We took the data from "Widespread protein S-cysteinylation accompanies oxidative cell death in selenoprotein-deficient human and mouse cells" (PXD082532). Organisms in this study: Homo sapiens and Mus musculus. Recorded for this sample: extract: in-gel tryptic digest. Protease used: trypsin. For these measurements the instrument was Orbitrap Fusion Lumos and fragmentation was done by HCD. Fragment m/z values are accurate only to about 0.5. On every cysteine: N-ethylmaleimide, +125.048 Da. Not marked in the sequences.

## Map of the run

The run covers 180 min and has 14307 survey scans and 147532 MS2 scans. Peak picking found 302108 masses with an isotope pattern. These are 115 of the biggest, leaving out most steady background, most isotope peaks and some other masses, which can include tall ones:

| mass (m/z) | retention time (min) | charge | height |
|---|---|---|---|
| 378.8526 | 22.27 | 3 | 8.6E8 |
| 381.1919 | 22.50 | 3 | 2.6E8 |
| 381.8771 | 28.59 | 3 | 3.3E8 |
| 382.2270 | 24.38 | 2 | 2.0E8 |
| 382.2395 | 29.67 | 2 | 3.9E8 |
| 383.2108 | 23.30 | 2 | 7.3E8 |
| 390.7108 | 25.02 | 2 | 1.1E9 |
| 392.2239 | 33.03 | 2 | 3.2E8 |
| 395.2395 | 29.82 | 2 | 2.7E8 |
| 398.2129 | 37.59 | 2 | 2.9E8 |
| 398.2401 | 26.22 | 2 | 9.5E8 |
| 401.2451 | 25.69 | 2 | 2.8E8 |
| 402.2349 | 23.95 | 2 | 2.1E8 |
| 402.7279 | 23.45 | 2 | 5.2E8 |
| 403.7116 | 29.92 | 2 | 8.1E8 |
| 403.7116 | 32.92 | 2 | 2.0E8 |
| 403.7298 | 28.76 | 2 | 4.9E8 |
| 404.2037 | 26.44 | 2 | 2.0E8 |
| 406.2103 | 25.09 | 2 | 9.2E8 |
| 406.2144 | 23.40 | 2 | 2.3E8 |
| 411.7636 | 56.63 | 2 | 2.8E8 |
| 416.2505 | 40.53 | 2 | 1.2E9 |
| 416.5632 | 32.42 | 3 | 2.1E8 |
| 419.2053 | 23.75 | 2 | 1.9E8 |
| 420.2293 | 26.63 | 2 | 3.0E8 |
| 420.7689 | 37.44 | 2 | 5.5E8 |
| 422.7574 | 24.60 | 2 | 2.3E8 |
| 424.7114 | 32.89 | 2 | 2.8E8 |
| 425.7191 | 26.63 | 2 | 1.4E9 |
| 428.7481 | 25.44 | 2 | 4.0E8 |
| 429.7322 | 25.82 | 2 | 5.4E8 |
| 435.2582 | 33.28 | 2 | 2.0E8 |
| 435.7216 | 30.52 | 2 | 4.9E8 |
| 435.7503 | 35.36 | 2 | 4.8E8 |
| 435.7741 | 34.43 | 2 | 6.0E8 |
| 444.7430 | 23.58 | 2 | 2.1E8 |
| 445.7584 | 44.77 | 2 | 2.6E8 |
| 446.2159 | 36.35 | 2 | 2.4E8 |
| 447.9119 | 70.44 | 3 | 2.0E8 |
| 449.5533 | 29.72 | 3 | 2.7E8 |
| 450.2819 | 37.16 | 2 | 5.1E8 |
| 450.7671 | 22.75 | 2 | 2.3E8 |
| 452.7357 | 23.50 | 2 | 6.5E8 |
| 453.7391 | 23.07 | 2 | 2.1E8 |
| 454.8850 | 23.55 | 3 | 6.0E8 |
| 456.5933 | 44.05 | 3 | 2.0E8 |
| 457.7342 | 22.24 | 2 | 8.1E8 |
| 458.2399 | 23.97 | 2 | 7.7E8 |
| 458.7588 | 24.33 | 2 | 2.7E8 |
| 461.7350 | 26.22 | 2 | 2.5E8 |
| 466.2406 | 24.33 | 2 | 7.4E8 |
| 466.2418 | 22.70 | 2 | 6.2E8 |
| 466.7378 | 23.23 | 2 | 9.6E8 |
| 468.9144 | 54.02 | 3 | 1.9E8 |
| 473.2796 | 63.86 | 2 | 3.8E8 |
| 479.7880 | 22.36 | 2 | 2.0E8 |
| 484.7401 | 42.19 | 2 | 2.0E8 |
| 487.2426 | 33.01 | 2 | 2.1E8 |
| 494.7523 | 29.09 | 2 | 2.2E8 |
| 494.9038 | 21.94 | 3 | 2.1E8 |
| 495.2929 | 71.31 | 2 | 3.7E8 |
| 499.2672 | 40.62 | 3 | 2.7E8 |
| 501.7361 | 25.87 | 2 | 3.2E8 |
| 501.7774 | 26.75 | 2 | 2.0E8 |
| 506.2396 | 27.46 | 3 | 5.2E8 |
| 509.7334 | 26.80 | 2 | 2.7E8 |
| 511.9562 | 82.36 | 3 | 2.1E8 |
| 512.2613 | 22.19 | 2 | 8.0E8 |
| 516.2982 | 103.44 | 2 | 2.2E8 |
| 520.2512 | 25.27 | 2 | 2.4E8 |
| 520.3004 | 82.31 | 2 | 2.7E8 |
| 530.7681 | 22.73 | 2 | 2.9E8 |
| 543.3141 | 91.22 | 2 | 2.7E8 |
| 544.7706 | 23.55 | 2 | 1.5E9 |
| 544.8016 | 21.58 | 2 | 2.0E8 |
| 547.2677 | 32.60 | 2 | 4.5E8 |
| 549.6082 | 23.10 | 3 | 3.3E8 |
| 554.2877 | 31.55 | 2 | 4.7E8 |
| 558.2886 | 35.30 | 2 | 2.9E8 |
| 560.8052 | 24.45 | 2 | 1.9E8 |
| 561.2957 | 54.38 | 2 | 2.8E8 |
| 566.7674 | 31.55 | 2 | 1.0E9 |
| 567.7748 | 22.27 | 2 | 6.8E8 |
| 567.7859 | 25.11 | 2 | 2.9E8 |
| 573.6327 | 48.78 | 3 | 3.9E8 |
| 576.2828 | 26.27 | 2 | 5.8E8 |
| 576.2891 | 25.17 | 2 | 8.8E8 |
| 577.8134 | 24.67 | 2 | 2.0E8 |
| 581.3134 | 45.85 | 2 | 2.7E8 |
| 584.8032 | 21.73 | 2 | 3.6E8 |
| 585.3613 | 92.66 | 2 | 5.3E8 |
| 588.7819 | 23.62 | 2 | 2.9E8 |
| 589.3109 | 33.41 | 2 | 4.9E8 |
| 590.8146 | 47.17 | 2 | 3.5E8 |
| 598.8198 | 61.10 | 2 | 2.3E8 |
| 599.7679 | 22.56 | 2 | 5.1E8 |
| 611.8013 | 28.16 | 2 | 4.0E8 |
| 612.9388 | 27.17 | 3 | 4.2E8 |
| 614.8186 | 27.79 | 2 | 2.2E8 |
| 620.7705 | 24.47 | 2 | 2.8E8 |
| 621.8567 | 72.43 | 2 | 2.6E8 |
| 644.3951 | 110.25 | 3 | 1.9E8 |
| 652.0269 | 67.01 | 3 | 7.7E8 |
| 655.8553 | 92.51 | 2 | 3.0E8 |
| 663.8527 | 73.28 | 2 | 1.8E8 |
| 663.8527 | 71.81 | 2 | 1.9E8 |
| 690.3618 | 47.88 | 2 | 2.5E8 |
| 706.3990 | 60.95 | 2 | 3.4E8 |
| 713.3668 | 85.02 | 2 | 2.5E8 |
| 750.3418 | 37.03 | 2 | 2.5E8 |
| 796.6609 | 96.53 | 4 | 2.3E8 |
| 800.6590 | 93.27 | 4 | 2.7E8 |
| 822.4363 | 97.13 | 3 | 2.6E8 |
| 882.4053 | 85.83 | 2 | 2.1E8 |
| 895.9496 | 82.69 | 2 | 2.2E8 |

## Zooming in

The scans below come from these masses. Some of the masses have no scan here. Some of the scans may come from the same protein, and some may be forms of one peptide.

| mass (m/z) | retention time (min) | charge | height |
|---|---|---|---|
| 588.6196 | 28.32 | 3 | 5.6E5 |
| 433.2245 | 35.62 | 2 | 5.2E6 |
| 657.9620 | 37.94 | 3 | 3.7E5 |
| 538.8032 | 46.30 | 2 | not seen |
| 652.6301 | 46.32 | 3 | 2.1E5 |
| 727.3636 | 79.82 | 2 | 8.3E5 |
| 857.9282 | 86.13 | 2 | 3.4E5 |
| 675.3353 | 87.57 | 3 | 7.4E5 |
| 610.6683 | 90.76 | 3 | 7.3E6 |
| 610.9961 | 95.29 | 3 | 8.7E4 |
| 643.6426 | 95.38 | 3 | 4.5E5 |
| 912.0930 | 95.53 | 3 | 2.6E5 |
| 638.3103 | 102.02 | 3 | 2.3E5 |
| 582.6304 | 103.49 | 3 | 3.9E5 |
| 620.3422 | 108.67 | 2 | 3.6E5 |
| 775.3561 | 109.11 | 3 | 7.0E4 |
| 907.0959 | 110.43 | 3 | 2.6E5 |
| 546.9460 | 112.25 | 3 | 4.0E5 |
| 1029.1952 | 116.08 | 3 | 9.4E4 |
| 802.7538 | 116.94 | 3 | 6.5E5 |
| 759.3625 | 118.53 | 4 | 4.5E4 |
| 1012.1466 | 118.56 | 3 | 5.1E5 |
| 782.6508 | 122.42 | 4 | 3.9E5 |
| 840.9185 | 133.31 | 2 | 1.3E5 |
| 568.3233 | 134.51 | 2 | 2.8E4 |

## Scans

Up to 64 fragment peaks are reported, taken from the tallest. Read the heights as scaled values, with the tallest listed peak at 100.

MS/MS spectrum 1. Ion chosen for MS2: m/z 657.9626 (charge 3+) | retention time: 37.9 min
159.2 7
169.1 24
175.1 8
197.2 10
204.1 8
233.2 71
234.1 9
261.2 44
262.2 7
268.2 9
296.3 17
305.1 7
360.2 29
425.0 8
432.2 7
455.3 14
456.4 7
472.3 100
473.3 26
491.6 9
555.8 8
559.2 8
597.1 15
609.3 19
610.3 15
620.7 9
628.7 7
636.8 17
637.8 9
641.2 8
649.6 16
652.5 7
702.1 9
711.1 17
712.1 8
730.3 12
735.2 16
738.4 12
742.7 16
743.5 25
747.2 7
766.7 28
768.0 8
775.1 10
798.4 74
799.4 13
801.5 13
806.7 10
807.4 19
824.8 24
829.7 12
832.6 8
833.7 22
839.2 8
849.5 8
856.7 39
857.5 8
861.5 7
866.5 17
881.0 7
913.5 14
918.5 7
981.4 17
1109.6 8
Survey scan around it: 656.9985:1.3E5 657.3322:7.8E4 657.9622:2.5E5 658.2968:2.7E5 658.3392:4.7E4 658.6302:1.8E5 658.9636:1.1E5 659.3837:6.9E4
Ions assigned: 175.1 -> y1, 472.3 -> y4, 609.3 -> y5, 305.1 -> y5^2, 738.4 -> y6, 866.5 -> y7, 981.4 -> y8, 491.6 -> y8^2, 1109.6 -> y9, 555.8 -> y9^2, 628.7 -> y10^2, 856.7 -> y13^2, 261.2 -> b2, 360.2 -> b3, 432.2 -> b6^2, 455.3 -> y4-17, 849.5 -> y7-17, 233.2 -> a2, 473.3 -> y4 13C
Possible identities:
  M[Oxidation]LVQCM[Oxidation]QDQEHPSIR	0.99
From: Importin-5 (IPO5, O00410, Homo sapiens)

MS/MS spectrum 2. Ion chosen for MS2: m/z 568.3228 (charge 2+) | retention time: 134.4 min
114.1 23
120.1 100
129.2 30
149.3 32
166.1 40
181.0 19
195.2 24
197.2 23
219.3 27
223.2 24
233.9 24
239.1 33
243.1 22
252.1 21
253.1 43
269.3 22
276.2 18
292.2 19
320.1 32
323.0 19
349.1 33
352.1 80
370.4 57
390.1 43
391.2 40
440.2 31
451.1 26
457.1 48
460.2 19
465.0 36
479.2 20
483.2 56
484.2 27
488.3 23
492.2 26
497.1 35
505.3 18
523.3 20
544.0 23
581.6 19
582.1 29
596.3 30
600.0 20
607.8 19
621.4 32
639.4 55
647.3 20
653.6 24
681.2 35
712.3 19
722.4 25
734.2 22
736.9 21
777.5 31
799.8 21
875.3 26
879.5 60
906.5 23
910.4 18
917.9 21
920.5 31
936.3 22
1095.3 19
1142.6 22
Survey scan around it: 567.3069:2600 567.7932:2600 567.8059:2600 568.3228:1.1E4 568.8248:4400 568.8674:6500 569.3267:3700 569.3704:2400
Ions assigned: 166.1 -> y1, 253.1 -> y2, 497.1 -> y4, 879.5 -> y8, 370.4 -> b3, 483.2 -> b4, 639.4 -> b6, 479.2 -> y4-18, 239.1 -> b2-18, 352.1 -> b3-18, 621.4 -> b6-18, 120.1 -> Imm-F
Possible identities:
  [Acetyl]-LTIIVGPFSF	0.75
From: EGF-containing fibulin-like extracellular matrix protein 1 (EFEMP1, Q12805, Homo sapiens), if the peptide is right

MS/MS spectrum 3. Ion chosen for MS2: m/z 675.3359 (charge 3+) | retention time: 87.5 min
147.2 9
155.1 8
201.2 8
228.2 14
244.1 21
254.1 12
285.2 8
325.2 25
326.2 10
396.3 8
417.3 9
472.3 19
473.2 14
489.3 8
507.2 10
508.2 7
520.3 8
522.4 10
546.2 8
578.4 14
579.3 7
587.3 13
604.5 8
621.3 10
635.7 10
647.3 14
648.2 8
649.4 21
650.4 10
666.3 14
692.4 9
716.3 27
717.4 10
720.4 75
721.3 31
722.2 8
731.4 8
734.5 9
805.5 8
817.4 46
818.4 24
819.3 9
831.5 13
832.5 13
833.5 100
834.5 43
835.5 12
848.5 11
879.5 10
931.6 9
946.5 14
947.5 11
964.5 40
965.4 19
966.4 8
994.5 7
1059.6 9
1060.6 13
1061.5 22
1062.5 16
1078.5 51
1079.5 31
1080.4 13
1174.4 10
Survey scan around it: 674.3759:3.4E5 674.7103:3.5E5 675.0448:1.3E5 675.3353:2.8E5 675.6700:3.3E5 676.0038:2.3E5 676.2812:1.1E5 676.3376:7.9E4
Ions assigned: 147.2 -> y1, 244.1 -> y2, 472.3 -> y3, 587.3 -> y4, 716.3 -> y5, 817.4 -> y6, 964.5 -> y7, 1078.5 -> y8, 228.2 -> b2, 507.2 -> b5, 254.1 -> b5^2, 578.4 -> b6, 649.4 -> b7, 325.2 -> b7^2, 720.4 -> b8, 833.5 -> b9, 417.3 -> b9^2, 1060.6 -> b11, 604.5 -> b12^2, 1061.5 -> y8-17, 489.3 -> b5-18, 692.4 -> a8, 946.5 -> b10 or y7-18, 650.4 -> b7 13C, 717.4 -> y5 13C, 721.3 -> b8 13C, 818.4 -> y6 13C, 834.5 -> b9 13C, 965.4 -> y7 13C, 1062.5 -> y8-17 13C, 1079.5 -> y8 13C
Possible identities:
  VQAHAAAALINFTEDCPK	0.99
From: Importin-5 (IPO5, O00410, Homo sapiens)

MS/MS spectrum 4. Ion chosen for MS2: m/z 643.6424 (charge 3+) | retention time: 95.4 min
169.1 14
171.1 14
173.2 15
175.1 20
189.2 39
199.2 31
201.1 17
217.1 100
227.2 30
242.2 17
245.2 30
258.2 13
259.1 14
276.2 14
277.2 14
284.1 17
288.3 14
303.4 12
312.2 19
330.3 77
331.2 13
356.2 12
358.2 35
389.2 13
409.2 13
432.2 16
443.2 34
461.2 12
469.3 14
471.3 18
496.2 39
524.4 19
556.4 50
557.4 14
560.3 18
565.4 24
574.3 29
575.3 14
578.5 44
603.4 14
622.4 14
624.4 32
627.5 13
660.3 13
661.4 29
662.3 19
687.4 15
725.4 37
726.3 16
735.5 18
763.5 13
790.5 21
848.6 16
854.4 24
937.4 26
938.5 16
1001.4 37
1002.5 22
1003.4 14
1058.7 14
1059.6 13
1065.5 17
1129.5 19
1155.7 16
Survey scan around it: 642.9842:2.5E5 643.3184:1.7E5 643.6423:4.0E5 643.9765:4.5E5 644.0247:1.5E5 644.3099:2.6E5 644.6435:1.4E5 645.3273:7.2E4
Ions assigned: 175.1 -> y1, 409.2 -> y3, 496.2 -> y4, 624.4 -> y5, 725.4 -> y6, 854.4 -> y7, 1001.4 -> y8, 1129.5 -> y9, 565.4 -> y9^2, 217.1 -> b2, 330.3 -> b3, 443.2 -> b4, 574.3 -> b5, 687.4 -> b6, 312.2 -> b3-18, 189.2 -> a2, 556.4 -> b5-18 or y9-18^2, 575.3 -> b5 13C, 726.3 -> y6 13C, 1002.5 -> y8 13C
Possible identities:
  SELLMIIQM[Oxidation]ETQSSM[Oxidation]R	0.99
From: Importin-5 (IPO5, O00410, Homo sapiens)

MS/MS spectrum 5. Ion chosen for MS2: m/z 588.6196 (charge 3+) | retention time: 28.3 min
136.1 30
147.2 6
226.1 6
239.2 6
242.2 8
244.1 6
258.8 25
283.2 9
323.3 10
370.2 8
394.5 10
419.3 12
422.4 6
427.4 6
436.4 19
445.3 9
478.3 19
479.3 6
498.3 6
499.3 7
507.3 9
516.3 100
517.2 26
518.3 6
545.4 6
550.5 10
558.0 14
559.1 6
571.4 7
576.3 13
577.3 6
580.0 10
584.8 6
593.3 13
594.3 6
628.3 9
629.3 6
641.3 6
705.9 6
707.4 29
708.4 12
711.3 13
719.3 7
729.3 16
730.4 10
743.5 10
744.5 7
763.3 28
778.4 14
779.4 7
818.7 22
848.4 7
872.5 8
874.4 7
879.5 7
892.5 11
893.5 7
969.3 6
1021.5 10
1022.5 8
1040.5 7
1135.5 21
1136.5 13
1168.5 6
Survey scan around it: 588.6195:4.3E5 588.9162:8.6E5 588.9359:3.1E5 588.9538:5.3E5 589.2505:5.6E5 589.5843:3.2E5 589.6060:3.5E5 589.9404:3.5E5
Ions assigned: no assignments
Possible identities: unidentified

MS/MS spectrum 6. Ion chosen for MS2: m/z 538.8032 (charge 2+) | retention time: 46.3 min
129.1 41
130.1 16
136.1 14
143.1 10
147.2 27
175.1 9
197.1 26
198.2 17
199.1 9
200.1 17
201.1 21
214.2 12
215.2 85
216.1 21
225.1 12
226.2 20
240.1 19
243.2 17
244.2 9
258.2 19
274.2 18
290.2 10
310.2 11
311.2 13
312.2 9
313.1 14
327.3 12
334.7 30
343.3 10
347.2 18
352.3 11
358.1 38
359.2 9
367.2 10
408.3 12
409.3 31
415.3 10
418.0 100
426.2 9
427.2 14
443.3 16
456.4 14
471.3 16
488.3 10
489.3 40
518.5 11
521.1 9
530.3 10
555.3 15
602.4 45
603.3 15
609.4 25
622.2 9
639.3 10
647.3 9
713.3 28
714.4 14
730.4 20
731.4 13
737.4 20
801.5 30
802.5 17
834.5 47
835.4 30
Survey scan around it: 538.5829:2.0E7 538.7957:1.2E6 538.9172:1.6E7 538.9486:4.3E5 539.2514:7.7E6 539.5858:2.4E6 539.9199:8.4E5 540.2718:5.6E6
Ions assigned: 147.2 -> y1, 310.2 -> y2, 409.3 -> y3, 609.4 -> y5, 737.4 -> y6, 834.5 -> y7, 418.0 -> y7^2, 243.2 -> b2, 555.3 -> b5, 129.1 -> y1-18, 225.1 -> b2-18, 215.2 -> a2, 136.1 -> Imm-Y, 835.4 -> y7 13C
Possible identities:
  ELPQSIVYK	0.99
From: EGF-containing fibulin-like extracellular matrix protein 1 (EFEMP1, Q12805, Homo sapiens)

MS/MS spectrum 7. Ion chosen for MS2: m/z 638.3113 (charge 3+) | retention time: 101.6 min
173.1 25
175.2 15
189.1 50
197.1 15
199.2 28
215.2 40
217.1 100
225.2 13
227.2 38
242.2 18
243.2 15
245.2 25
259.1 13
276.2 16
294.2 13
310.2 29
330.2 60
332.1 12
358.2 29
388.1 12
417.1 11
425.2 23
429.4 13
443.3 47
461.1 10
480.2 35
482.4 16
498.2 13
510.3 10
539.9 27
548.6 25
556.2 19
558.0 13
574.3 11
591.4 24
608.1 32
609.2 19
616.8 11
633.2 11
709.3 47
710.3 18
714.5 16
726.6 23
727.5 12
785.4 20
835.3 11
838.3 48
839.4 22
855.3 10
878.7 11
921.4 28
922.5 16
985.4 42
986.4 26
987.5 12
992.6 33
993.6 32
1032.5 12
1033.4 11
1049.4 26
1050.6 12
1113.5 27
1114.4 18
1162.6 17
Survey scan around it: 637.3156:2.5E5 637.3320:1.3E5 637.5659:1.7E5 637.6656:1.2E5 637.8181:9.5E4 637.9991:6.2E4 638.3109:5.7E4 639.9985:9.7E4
Relative to scan 4, this peptide measures about 15.99 Da lighter. The peaks in common include scan 4's b2, b3, b4, b5 and y1. Shifted by that mass: that scan's y4 to 480.2, y5 to 608.1, y6 to 709.3, y7 to 838.3, y8 to 985.4.
Ions assigned: 175.2 -> y1, 197.1 -> y3^2, 480.2 -> y4, 608.1 -> y5, 709.3 -> y6, 838.3 -> y7, 985.4 -> y8, 1113.5 -> y9, 217.1 -> b2, 330.2 -> b3, 443.3 -> b4, 574.3 -> b5, 425.2 -> b4-18, 189.1 -> a2, 710.3 -> y6 13C, 839.4 -> y7 13C, 986.4 -> y8 13C, 1114.4 -> y9 13C
Possible identities:
  SELLMIIQM[Oxidation]ETQSSMR	0.99
From: Importin-5 (IPO5, O00410, Homo sapiens)

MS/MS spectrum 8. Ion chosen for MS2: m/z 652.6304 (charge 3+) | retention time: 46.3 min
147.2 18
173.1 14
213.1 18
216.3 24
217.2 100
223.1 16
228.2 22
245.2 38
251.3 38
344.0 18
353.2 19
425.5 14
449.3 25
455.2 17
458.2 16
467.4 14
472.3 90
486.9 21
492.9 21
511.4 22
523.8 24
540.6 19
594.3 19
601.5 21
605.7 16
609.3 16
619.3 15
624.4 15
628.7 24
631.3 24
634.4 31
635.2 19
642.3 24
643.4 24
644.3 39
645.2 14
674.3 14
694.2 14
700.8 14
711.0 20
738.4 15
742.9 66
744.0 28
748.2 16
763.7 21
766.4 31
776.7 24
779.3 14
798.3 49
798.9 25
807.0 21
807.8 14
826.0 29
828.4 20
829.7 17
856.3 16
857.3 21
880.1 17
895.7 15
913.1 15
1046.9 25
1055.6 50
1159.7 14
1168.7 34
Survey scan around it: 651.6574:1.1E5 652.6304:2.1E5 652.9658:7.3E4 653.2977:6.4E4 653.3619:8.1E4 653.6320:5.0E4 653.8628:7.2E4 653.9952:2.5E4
Compared with scan 1, this peptide measures about 16.00 Da lighter. The peaks in common include that scan's y5, y6, y10^2 and y13^2. Moved by the same mass: scan 1's b2 to 245.2, b3 to 344.0.
Ions assigned: 609.3 -> y5, 738.4 -> y6, 628.7 -> y10^2, 807.0 -> y12^2, 856.3 -> y13^2, 913.1 -> y14^2, 245.2 -> b2, 344.0 -> b3, 674.3 -> b10^2, 826.0 -> b13-18^2, 217.2 -> a2, 455.2 -> b4-17 or y4-17, 472.3 -> y4 or b4, 742.9 -> y11^2 or b11^2
Possible identities:
  MLVQCM[Oxidation]QDQEHPSIR	0.99
From: Importin-5 (IPO5, O00410, Homo sapiens)

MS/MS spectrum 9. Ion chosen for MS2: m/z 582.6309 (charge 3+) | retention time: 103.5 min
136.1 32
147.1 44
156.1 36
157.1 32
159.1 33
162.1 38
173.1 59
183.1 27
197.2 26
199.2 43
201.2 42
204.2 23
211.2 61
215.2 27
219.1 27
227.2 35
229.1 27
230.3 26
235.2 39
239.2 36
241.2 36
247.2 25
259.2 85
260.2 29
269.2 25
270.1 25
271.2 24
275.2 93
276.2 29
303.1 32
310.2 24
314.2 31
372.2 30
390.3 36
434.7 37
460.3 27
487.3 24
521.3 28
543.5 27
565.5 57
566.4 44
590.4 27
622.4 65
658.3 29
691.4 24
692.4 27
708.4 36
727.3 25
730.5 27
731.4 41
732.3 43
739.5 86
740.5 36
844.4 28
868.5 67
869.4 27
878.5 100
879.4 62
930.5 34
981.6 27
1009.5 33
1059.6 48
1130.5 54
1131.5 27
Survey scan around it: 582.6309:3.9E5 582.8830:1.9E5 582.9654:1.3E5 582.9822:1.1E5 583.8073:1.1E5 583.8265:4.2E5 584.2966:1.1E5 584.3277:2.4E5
Ions assigned: 147.1 -> y1, 260.2 -> y2, 460.3 -> y4, 930.5 -> y8, 1059.6 -> y9, 1130.5 -> y10, 622.4 -> y11^2, 156.1 -> b1, 303.1 -> b2, 390.3 -> b3, 708.4 -> b12^2, 727.3 -> y6-17, 521.3 -> y9-18^2, 372.2 -> b3-18, 275.2 -> a2, 1131.5 -> y10 13C
Possible identities:
  [Acetyl]-IFSIIAEGEM[Oxidation]HEAIK	0.90
From: Importin-5 (IPO5, O00410, Homo sapiens)

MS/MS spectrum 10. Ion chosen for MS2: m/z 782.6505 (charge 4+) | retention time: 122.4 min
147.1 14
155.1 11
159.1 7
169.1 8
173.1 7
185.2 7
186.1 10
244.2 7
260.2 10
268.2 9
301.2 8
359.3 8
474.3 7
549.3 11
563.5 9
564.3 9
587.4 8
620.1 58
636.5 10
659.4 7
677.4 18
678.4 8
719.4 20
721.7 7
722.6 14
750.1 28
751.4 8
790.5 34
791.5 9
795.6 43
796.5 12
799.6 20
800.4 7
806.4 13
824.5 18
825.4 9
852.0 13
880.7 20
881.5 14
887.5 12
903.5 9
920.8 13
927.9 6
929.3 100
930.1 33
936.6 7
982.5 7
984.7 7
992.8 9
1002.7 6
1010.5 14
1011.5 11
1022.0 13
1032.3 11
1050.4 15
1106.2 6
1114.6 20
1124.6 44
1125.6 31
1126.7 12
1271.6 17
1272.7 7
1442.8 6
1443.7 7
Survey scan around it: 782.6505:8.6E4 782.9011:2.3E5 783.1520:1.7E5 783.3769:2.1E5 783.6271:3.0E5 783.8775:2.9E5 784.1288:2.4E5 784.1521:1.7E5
Ions assigned: 147.1 -> y1, 260.2 -> y2, 359.3 -> y3, 474.3 -> y4, 587.4 -> y5, 887.5 -> y7, 1442.8 -> y12, 795.6 -> y13^2, 852.0 -> y14^2, 880.7 -> y15^2, 620.1 -> y16^3, 1002.7 -> y17^2, 1443.7 -> y24^2, 564.3 -> b5, 677.4 -> b6, 824.5 -> b7, 1010.5 -> b8, 1124.6 -> b9, 659.4 -> b6-18, 806.4 -> b7-18, 982.5 -> a8, 636.5 -> b10^2 or y10^2, 929.3 -> y16^2 or b16^2, 1271.6 -> b10 or y10, 159.1 -> Imm-W, 678.4 -> b6 13C, 825.4 -> b7 13C, 1011.5 -> b8 13C, 1125.6 -> b9 13C
Possible identities:
  [Acetyl]-EAALHIFWNFPGIFGNQQQHYLDVIK	0.75
From: Importin-5 (IPO5, O00410, Homo sapiens), if the peptide is right

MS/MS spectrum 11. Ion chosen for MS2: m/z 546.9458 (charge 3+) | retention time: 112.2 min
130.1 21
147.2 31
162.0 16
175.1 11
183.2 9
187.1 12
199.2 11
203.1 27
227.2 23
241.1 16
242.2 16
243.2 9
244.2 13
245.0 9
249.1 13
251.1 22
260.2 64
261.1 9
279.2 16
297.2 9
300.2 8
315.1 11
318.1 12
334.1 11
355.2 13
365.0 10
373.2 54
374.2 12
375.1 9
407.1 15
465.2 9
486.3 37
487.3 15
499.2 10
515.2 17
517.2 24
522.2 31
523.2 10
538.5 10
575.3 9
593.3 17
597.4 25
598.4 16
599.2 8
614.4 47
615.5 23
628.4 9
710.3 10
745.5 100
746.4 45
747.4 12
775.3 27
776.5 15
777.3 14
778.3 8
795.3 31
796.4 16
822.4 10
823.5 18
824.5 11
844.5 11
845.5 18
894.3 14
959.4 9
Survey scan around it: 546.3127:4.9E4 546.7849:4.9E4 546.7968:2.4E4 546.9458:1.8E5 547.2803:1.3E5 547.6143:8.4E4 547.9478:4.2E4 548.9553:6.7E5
Ions assigned: 147.2 -> y1, 260.2 -> y2, 373.2 -> y3, 486.3 -> y4, 614.4 -> y5, 745.5 -> y6, 844.5 -> y7, 279.2 -> b2, 407.1 -> b3, 522.2 -> b4, 593.3 -> b5, 795.3 -> b7, 894.3 -> b8, 130.1 -> y1-17, 597.4 -> y5-17, 251.1 -> a2, 374.2 -> y3 13C, 487.3 -> y4 13C, 523.2 -> b4 13C, 615.5 -> y5 13C, 796.4 -> b7 13C
Possible identities:
  FMQDASDVMQLLLK	0.99
From: Importin-5 (IPO5, O00410, Homo sapiens)

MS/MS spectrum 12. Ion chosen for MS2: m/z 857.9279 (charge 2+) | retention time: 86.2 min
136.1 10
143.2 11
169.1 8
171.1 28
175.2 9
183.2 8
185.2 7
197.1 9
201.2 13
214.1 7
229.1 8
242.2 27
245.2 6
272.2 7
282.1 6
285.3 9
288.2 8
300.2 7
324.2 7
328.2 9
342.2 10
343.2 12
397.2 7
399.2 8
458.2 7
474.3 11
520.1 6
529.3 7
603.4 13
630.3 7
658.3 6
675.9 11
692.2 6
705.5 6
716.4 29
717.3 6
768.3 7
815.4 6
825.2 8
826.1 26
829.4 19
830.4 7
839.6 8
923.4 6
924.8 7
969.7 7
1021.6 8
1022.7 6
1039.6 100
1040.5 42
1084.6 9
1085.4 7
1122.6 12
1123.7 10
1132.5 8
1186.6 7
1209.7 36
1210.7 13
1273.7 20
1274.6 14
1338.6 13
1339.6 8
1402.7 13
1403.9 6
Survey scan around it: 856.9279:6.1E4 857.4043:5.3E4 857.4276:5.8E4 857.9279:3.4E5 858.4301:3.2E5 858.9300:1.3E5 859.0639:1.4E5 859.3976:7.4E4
Ions assigned: 175.2 -> y1, 474.3 -> y3, 603.4 -> y4, 716.4 -> y5, 829.4 -> y6, 1039.6 -> y8, 1186.6 -> y9, 1273.7 -> y10, 1402.7 -> y11, 171.1 -> b2, 242.2 -> b3, 529.3 -> b6, 229.1 -> y2-17, 1021.6 -> y8-18, 658.3 -> b7-18, 143.2 -> a2, 214.1 -> a3, 717.3 -> y5 13C, 830.4 -> y6 13C, 1022.7 -> y8-18 13C, 1040.5 -> y8 13C, 1274.6 -> y10 13C
Possible identities:
  VAAAESM[Oxidation]PLLLECAR	0.99
From: Importin-5 (IPO5, O00410, Homo sapiens)

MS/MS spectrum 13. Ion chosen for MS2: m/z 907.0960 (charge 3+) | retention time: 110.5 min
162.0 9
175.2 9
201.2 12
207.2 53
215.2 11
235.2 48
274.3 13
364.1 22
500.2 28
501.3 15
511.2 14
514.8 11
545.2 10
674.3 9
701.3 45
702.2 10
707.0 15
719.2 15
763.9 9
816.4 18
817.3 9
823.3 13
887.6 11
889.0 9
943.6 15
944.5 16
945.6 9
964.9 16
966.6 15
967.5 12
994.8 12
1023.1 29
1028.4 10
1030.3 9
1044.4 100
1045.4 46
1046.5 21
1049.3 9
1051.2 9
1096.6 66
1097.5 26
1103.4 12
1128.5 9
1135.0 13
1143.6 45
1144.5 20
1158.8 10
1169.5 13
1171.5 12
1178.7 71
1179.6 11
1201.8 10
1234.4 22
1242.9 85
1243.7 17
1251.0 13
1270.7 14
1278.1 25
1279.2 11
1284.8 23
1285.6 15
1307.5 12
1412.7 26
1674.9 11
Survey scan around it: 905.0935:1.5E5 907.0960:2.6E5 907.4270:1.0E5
Ions assigned: 175.2 -> y1, 274.3 -> y2, 500.2 -> y4, 701.3 -> y6, 816.4 -> y7, 1044.4 -> y8, 1143.6 -> y9, 966.6 -> y15^2, 1023.1 -> y16^2, 1096.6 -> y17^2, 1242.9 -> y19^2, 1278.1 -> y20^2, 235.2 -> b2, 364.1 -> b3, 674.3 -> b5, 1171.5 -> b9, 1412.7 -> b11, 707.0 -> b11^2, 1674.9 -> b13, 1158.8 -> b18^2, 207.2 -> a2, 702.2 -> y6 13C, 817.3 -> y7 13C, 1045.4 -> y8 13C, 1144.5 -> y9 13C
Possible identities:
  YAEYFLRPMLQYVCDNSPEVR isolated at M+1	0.99
From: Importin-5 (IPO5, O00410, Homo sapiens)

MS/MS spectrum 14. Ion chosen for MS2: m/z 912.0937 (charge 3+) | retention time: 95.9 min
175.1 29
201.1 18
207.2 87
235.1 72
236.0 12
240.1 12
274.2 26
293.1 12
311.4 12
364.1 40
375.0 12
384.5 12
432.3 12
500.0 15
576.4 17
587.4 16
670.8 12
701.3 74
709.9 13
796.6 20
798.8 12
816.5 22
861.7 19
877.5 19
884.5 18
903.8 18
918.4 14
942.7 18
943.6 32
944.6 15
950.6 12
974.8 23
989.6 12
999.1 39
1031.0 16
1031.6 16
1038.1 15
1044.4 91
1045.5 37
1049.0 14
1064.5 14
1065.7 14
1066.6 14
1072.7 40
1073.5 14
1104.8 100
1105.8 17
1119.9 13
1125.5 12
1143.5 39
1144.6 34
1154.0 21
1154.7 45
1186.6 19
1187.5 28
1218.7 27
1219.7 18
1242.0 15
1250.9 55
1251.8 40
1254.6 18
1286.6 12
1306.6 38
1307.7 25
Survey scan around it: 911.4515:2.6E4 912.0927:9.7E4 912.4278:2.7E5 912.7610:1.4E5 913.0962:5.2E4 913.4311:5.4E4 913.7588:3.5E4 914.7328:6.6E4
Ions assigned: 175.1 -> y1, 274.2 -> y2, 587.4 -> y5, 701.3 -> y6, 1044.4 -> y8, 1143.5 -> y9, 1306.6 -> y10, 974.8 -> y15^2, 1031.0 -> y16^2, 1104.8 -> y17^2, 1250.9 -> y19^2, 235.1 -> b2, 364.1 -> b3, 943.6 -> b7, 1187.5 -> b9, 796.6 -> b12^2, 1125.5 -> y9-18, 1065.7 -> b16-18^2, 207.2 -> a2, 944.6 -> b7 13C, 1045.5 -> y8 13C, 1144.6 -> y9 13C, 1307.7 -> y10 13C
Possible identities:
  YAEYFLRPM[Oxidation]LQYVCDNSPEVR	0.99
From: Importin-5 (IPO5, O00410, Homo sapiens)

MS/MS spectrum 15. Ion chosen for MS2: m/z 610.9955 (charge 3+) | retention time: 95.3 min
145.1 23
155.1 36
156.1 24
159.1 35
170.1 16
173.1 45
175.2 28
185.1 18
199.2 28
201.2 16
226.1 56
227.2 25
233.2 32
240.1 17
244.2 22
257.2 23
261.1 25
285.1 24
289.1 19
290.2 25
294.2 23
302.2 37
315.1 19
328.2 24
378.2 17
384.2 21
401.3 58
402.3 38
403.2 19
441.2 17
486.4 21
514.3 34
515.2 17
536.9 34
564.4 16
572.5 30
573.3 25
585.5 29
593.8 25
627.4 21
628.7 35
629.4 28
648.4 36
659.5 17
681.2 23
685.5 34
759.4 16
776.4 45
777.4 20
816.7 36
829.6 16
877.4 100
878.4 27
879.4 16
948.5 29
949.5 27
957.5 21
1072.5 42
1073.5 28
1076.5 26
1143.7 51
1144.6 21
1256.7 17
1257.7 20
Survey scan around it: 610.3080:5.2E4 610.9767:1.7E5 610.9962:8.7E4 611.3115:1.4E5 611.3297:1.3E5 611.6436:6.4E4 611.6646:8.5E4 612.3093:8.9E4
Ions assigned: 294.2 -> y2, 957.5 -> y8, 1072.5 -> y9, 536.9 -> y9^2, 1143.7 -> y10, 572.5 -> y10^2, 1256.7 -> y11, 628.7 -> y11^2, 685.5 -> y12^2, 173.1 -> b2, 244.2 -> b3, 315.1 -> b4, 759.4 -> b8, 155.1 -> b2-18, 226.1 -> b3-18, 145.1 -> a2, 1073.5 -> y9 13C, 1144.6 -> y10 13C
Possible identities:
  ATAAFILAN[Deamidated]EHNVALFK	0.50
  ATAAFILANEHN[Deamidated]VALFK	0.40
From: Importin-5 (IPO5, O00410, Homo sapiens)

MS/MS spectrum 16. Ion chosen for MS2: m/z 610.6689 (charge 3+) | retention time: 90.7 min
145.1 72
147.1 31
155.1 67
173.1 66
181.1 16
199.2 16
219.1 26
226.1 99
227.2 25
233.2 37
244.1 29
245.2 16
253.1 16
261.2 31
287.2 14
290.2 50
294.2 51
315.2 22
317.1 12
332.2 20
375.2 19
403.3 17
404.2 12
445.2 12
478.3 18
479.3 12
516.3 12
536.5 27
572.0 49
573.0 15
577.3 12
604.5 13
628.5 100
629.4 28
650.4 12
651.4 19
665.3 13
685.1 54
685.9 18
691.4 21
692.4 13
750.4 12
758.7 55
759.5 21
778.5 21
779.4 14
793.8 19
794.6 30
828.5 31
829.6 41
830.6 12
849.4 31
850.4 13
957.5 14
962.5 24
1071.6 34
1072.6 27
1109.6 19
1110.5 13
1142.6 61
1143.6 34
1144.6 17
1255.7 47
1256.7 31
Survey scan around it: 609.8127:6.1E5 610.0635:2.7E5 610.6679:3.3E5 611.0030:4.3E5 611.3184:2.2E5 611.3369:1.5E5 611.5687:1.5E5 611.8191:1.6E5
Ions assigned: 147.1 -> y1, 294.2 -> y2, 478.3 -> y4, 577.3 -> y5, 691.4 -> y6, 828.5 -> y7, 957.5 -> y8, 1071.6 -> y9, 536.5 -> y9^2, 1142.6 -> y10, 572.0 -> y10^2, 1255.7 -> y11, 628.5 -> y11^2, 685.1 -> y12^2, 758.7 -> y13^2, 793.8 -> y14^2, 829.6 -> y15^2, 173.1 -> b2, 244.1 -> b3, 315.2 -> b4, 155.1 -> b2-18, 226.1 -> b3-18, 145.1 -> a2, 287.2 -> a4, 1072.6 -> y9 13C, 1143.6 -> y10 13C, 1256.7 -> y11 13C
Possible identities:
  ATAAFILANEHNVALFK	0.99
From: Importin-5 (IPO5, O00410, Homo sapiens)

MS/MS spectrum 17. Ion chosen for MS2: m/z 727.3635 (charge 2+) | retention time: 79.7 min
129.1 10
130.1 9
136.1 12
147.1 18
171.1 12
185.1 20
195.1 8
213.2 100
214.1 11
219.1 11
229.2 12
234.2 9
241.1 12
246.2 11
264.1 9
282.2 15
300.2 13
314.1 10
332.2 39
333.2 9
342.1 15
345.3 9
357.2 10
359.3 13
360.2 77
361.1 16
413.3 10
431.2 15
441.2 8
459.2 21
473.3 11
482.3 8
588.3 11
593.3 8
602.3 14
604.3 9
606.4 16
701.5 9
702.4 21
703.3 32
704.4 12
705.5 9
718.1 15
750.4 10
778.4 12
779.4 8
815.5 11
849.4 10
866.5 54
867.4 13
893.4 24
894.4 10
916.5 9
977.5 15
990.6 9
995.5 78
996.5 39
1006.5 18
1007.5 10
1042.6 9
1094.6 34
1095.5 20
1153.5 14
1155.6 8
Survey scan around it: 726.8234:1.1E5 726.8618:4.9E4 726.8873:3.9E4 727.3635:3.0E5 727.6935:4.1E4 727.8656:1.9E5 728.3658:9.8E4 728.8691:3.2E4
Ions assigned: 147.1 -> y1, 246.2 -> y2, 345.3 -> y3, 473.3 -> y4, 602.3 -> y5, 703.3 -> y6, 866.5 -> y7, 995.5 -> y8, 1094.6 -> y9, 213.2 -> b2, 360.2 -> b3, 459.2 -> b4, 588.3 -> b5, 129.1 -> y1-18, 229.2 -> y2-17, 977.5 -> y8-18, 195.1 -> b2-18, 342.1 -> b3-18, 441.2 -> b4-18, 185.1 -> a2, 332.2 -> a3, 431.2 -> a4, 136.1 -> Imm-Y, 361.1 -> b3 13C, 704.4 -> y6 13C, 867.4 -> y7 13C, 996.5 -> y8 13C, 1095.5 -> y9 13C
Possible identities:
  [Delta:H(2)C(2)]-EGFVEYTEQVVK	0.85
From: Importin-5 (IPO5, O00410, Homo sapiens) (or a close relative)

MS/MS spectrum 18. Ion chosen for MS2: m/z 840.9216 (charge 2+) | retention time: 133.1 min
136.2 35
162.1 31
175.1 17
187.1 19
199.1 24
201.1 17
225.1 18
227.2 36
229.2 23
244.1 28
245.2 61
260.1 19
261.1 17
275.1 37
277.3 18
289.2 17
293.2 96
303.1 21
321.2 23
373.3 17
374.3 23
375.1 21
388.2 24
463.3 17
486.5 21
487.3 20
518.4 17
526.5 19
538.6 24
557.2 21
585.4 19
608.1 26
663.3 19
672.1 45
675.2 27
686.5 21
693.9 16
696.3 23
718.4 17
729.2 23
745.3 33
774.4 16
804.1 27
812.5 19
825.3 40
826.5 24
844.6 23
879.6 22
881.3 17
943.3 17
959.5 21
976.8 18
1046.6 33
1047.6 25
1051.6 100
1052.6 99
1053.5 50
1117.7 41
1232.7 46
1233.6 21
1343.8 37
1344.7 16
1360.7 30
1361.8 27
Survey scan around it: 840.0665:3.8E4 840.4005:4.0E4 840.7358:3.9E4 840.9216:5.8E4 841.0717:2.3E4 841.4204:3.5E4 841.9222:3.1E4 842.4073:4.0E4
Relative to scan 11, this peptide measures about 42.01 Da heavier. Shared peaks include scan 11's y2, y3, y4, y6 and y7. Moved by the same mass: that scan's b2 to 321.2.
Ions assigned: 260.1 -> y2, 373.3 -> y3, 486.5 -> y4, 745.3 -> y6, 844.6 -> y7, 959.5 -> y8, 1046.6 -> y9, 1117.7 -> y10, 1232.7 -> y11, 1360.7 -> y12, 321.2 -> b2, 1343.8 -> y12-17, 303.1 -> b2-18, 162.1 -> a1, 293.2 -> a2, 1047.6 -> y9 13C, 1233.6 -> y11 13C, 1344.7 -> y12-17 13C, 1361.8 -> y12 13C
Possible identities:
  [Acetyl]-FMQDASDVMQLLLK	0.65
From: Importin-5 (IPO5, O00410, Homo sapiens), if the peptide is right

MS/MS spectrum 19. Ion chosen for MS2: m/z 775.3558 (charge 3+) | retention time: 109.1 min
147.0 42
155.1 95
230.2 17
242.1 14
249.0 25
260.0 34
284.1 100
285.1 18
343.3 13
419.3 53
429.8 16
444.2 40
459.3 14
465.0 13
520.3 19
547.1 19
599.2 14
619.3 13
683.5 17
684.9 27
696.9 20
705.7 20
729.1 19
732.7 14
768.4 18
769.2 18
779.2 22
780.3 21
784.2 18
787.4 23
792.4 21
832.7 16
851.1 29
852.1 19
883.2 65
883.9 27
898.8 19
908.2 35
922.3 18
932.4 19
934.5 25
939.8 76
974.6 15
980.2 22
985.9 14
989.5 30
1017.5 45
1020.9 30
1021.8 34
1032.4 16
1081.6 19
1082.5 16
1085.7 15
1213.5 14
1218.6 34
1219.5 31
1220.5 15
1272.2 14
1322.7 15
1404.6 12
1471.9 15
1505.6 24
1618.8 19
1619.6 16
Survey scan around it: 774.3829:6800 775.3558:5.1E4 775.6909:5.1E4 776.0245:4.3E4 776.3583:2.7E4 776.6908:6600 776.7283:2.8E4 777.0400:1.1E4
Ions assigned: 147.0 -> y1, 260.0 -> y2, 444.2 -> y4, 787.4 -> y6, 934.5 -> y7, 1081.6 -> y8, 1218.6 -> y9, 1404.6 -> y10, 768.4 -> y11^2, 832.7 -> y12^2, 883.2 -> y13^2, 939.8 -> y14^2, 1020.9 -> y15^2, 1085.7 -> y16^2, 155.1 -> b2, 284.1 -> b3, 242.1 -> y2-18, 1082.5 -> y8 13C, 1219.5 -> y9 13C
Possible identities:
  GPEYLTQMWHFM[Oxidation]CDALIK	0.99
From: Importin-5 (IPO5, O00410, Homo sapiens)

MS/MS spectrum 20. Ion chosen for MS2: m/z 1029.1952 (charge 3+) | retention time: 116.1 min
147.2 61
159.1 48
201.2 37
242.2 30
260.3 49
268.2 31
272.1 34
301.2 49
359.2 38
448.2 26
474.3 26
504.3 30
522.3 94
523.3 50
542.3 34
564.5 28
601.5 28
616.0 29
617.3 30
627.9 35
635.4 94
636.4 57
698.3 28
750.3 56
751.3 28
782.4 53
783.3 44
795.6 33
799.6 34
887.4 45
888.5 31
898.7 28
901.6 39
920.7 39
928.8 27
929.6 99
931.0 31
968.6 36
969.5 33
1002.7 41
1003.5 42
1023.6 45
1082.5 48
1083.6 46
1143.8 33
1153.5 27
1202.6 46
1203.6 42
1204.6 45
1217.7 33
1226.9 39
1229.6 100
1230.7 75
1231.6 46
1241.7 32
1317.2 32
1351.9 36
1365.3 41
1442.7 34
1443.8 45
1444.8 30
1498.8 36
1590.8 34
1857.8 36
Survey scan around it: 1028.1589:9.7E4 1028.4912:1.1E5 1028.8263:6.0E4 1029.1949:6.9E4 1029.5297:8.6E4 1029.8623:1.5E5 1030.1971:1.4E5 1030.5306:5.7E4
Ions assigned: 147.2 -> y1, 260.3 -> y2, 359.2 -> y3, 474.3 -> y4, 887.4 -> y7, 1442.7 -> y12, 795.6 -> y13^2, 928.8 -> y16^2, 1002.7 -> y17^2, 201.2 -> b2, 272.1 -> b3, 522.3 -> b5, 635.4 -> b6, 782.4 -> b7, 968.6 -> b8, 1082.5 -> b9, 1229.6 -> b10, 242.2 -> y2-18, 504.3 -> b5-18, 159.1 -> Imm-W, 888.5 -> y7 13C, 1230.7 -> b10 13C
Possible identities:
  EAALHIFWNFPGIFGNQQQHYLDVIK	0.99
From: Importin-5 (IPO5, O00410, Homo sapiens)

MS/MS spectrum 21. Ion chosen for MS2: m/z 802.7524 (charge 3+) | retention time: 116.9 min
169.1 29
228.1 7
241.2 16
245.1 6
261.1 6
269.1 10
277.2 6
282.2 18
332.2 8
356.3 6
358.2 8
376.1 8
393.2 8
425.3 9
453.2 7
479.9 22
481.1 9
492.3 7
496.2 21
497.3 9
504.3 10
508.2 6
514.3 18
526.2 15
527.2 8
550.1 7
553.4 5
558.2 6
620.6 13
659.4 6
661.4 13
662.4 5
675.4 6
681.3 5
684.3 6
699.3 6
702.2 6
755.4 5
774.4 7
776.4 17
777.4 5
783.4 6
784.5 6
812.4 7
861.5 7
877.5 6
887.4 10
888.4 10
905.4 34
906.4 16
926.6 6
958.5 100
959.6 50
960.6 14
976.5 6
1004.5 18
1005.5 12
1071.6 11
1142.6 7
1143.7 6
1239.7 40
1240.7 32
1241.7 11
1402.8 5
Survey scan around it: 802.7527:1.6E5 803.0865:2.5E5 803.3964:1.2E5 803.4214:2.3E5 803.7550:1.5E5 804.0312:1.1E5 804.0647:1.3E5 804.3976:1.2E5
Ions assigned: 659.4 -> y6, 774.4 -> y7, 861.5 -> y8, 958.5 -> y9, 479.9 -> y9^2, 1071.6 -> y10, 1142.6 -> y11, 1239.7 -> y12, 620.6 -> y12^2, 1402.8 -> y13, 702.2 -> y13^2, 269.1 -> b2, 356.3 -> b3, 514.3 -> b5, 661.4 -> b6, 776.4 -> b7, 905.4 -> b8, 1004.5 -> b9, 425.3 -> b4-18, 496.2 -> b5-18, 887.4 -> b8-18, 888.4 -> b8-17, 241.2 -> a2, 976.5 -> a9, 497.3 -> b5-18 13C, 662.4 -> b6 13C, 777.4 -> b7 13C, 906.4 -> b8 13C, 959.6 -> y9 13C, 1005.5 -> b9 13C, 1143.7 -> y11 13C, 1240.7 -> y12 13C
Possible identities:
  [Acetyl]-LLSSAFDEVYPALPSDVQTAIK	0.85
From: Importin-5 (IPO5, O00410, Homo sapiens)

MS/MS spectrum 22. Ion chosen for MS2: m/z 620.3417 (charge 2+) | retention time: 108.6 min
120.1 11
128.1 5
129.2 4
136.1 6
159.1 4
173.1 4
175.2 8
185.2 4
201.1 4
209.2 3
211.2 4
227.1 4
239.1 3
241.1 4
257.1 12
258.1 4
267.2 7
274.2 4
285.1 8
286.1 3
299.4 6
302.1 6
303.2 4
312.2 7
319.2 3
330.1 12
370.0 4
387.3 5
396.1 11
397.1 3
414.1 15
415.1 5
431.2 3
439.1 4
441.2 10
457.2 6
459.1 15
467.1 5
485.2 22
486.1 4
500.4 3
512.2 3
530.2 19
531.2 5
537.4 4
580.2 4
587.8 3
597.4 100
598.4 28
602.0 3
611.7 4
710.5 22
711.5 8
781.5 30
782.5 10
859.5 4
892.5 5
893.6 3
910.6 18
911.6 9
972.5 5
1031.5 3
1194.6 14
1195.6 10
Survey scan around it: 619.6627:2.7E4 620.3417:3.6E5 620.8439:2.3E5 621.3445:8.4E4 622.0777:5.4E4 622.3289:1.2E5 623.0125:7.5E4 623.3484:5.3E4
Ions assigned: 175.2 -> y1, 274.2 -> y2, 387.3 -> y3, 500.4 -> y4, 597.4 -> y5, 299.4 -> y5^2, 710.5 -> y6, 781.5 -> y7, 910.6 -> y8, 330.1 -> b2, 459.1 -> b3, 530.2 -> b4, 892.5 -> y8-18, 312.2 -> b2-18, 441.2 -> b3-18, 512.2 -> b4-18, 201.1 -> a1, 302.1 -> a2, 431.2 -> a3, 531.2 -> b4 13C, 598.4 -> y5 13C, 711.5 -> y6 13C, 782.5 -> y7 13C, 911.6 -> y8 13C
Possible identities:
  CTEALPLLVR	0.99
From: Importin-5 (IPO5, O00410, Homo sapiens)

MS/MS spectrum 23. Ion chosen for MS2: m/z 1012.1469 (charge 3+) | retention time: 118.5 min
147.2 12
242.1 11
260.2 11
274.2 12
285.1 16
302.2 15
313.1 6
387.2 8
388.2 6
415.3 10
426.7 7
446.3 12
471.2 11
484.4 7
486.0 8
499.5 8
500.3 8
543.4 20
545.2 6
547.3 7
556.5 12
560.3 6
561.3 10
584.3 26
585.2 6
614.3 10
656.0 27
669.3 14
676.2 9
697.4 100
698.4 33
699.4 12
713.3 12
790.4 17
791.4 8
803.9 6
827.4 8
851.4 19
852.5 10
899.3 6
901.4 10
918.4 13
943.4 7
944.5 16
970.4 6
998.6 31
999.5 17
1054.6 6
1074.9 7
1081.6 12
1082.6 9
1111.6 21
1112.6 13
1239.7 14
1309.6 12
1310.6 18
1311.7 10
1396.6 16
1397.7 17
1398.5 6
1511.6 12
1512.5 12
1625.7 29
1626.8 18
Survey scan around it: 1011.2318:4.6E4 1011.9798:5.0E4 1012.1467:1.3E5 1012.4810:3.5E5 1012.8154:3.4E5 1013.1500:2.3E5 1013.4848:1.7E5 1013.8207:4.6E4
Ions assigned: 147.2 -> y1, 260.2 -> y2, 446.3 -> y4, 561.3 -> y5, 676.2 -> y6, 790.4 -> y7, 918.4 -> y8, 1081.6 -> y9, 1309.6 -> y10, 1396.6 -> y11, 1511.6 -> y12, 1625.7 -> y13, 285.1 -> b2, 471.2 -> b4, 584.3 -> b5, 697.4 -> b6, 851.4 -> b8, 426.7 -> b8^2, 998.6 -> b9, 1111.6 -> b10, 556.5 -> b10^2, 1239.7 -> b11, 1310.6 -> b12, 656.0 -> b12^2, 242.1 -> y2-18, 543.4 -> y5-18, 901.4 -> y8-17, 669.3 -> a6, 970.4 -> a9, 585.2 -> b5 13C, 698.4 -> b6 13C, 791.4 -> y7 13C, 852.5 -> b8 13C, 999.5 -> b9 13C, 1082.6 -> y9 13C, 1112.6 -> b10 13C, 1311.7 -> b12 13C, 1397.7 -> y11 13C, 1512.5 -> y12 13C, 1626.8 -> y13 13C
Possible identities:
  HFADLLPGFLQAVNDSCYQNDDSVLK	0.99
From: Importin-5 (IPO5, O00410, Homo sapiens)

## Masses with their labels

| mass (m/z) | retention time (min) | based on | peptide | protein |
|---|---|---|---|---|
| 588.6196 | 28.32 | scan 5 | not assigned | - |
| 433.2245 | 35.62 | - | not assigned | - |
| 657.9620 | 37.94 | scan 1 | M[Oxidation]LVQCM[Oxidation]QDQEHPSIR | IPO5 |
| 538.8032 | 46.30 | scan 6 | ELPQSIVYK | EFEMP1 |
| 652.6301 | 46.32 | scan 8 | MLVQCM[Oxidation]QDQEHPSIR | IPO5 |
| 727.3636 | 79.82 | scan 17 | [Delta:H(2)C(2)]-EGFVEYTEQVVK | IPO5 (or a close relative) |
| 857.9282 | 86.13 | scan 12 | VAAAESM[Oxidation]PLLLECAR | IPO5 |
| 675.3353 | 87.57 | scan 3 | VQAHAAAALINFTEDCPK | IPO5 |
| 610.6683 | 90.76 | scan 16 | ATAAFILANEHNVALFK | IPO5 |
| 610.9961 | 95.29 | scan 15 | ATAAFILAN[Deamidated]EHNVALFK (site uncertain) | IPO5 |
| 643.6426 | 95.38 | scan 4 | SELLMIIQM[Oxidation]ETQSSM[Oxidation]R | IPO5 |
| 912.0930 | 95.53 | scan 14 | YAEYFLRPM[Oxidation]LQYVCDNSPEVR | IPO5 |
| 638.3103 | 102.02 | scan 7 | SELLMIIQM[Oxidation]ETQSSMR | IPO5 |
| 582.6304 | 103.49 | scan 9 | [Acetyl]-IFSIIAEGEM[Oxidation]HEAIK | IPO5 |
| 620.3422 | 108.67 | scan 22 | CTEALPLLVR | IPO5 |
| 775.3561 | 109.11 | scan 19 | GPEYLTQMWHFM[Oxidation]CDALIK | IPO5 |
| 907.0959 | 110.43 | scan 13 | YAEYFLRPMLQYVCDNSPEVR isolated at M+1 | IPO5 |
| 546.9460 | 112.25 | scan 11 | FMQDASDVMQLLLK | IPO5 |
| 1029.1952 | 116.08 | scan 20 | EAALHIFWNFPGIFGNQQQHYLDVIK | IPO5 |
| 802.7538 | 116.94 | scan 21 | [Acetyl]-LLSSAFDEVYPALPSDVQTAIK | IPO5 |
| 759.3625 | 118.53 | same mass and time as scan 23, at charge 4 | HFADLLPGFLQAVNDSCYQNDDSVLK | IPO5 |
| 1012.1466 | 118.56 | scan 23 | HFADLLPGFLQAVNDSCYQNDDSVLK | IPO5 |
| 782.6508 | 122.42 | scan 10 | [Acetyl]-EAALHIFWNFPGIFGNQQQHYLDVIK (uncertain) | IPO5, if the peptide is right |
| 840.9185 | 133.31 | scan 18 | [Acetyl]-FMQDASDVMQLLLK (uncertain) | IPO5, if the peptide is right |
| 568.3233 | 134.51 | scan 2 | [Acetyl]-LTIIVGPFSF (uncertain) | EFEMP1, if the peptide is right |

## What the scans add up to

- Scans 1, 3, 4, 7, 8, 9, 11, 12, 13, 14, 15, 16, 17, 19, 20, 21, 22 and 23: 14 peptides of Importin-5 (IPO5, O00410, Homo sapiens). These scans cover residues 69-106, 149-174, 176-190, 196-238, 458-475, 573-586, 694-705, 721-735, 738-755, 902-922, 944-953 and 1038-1052 of its 1097 residues. 1 of the peptides could also come from a close relative. Scans 10 and 18 may belong here too.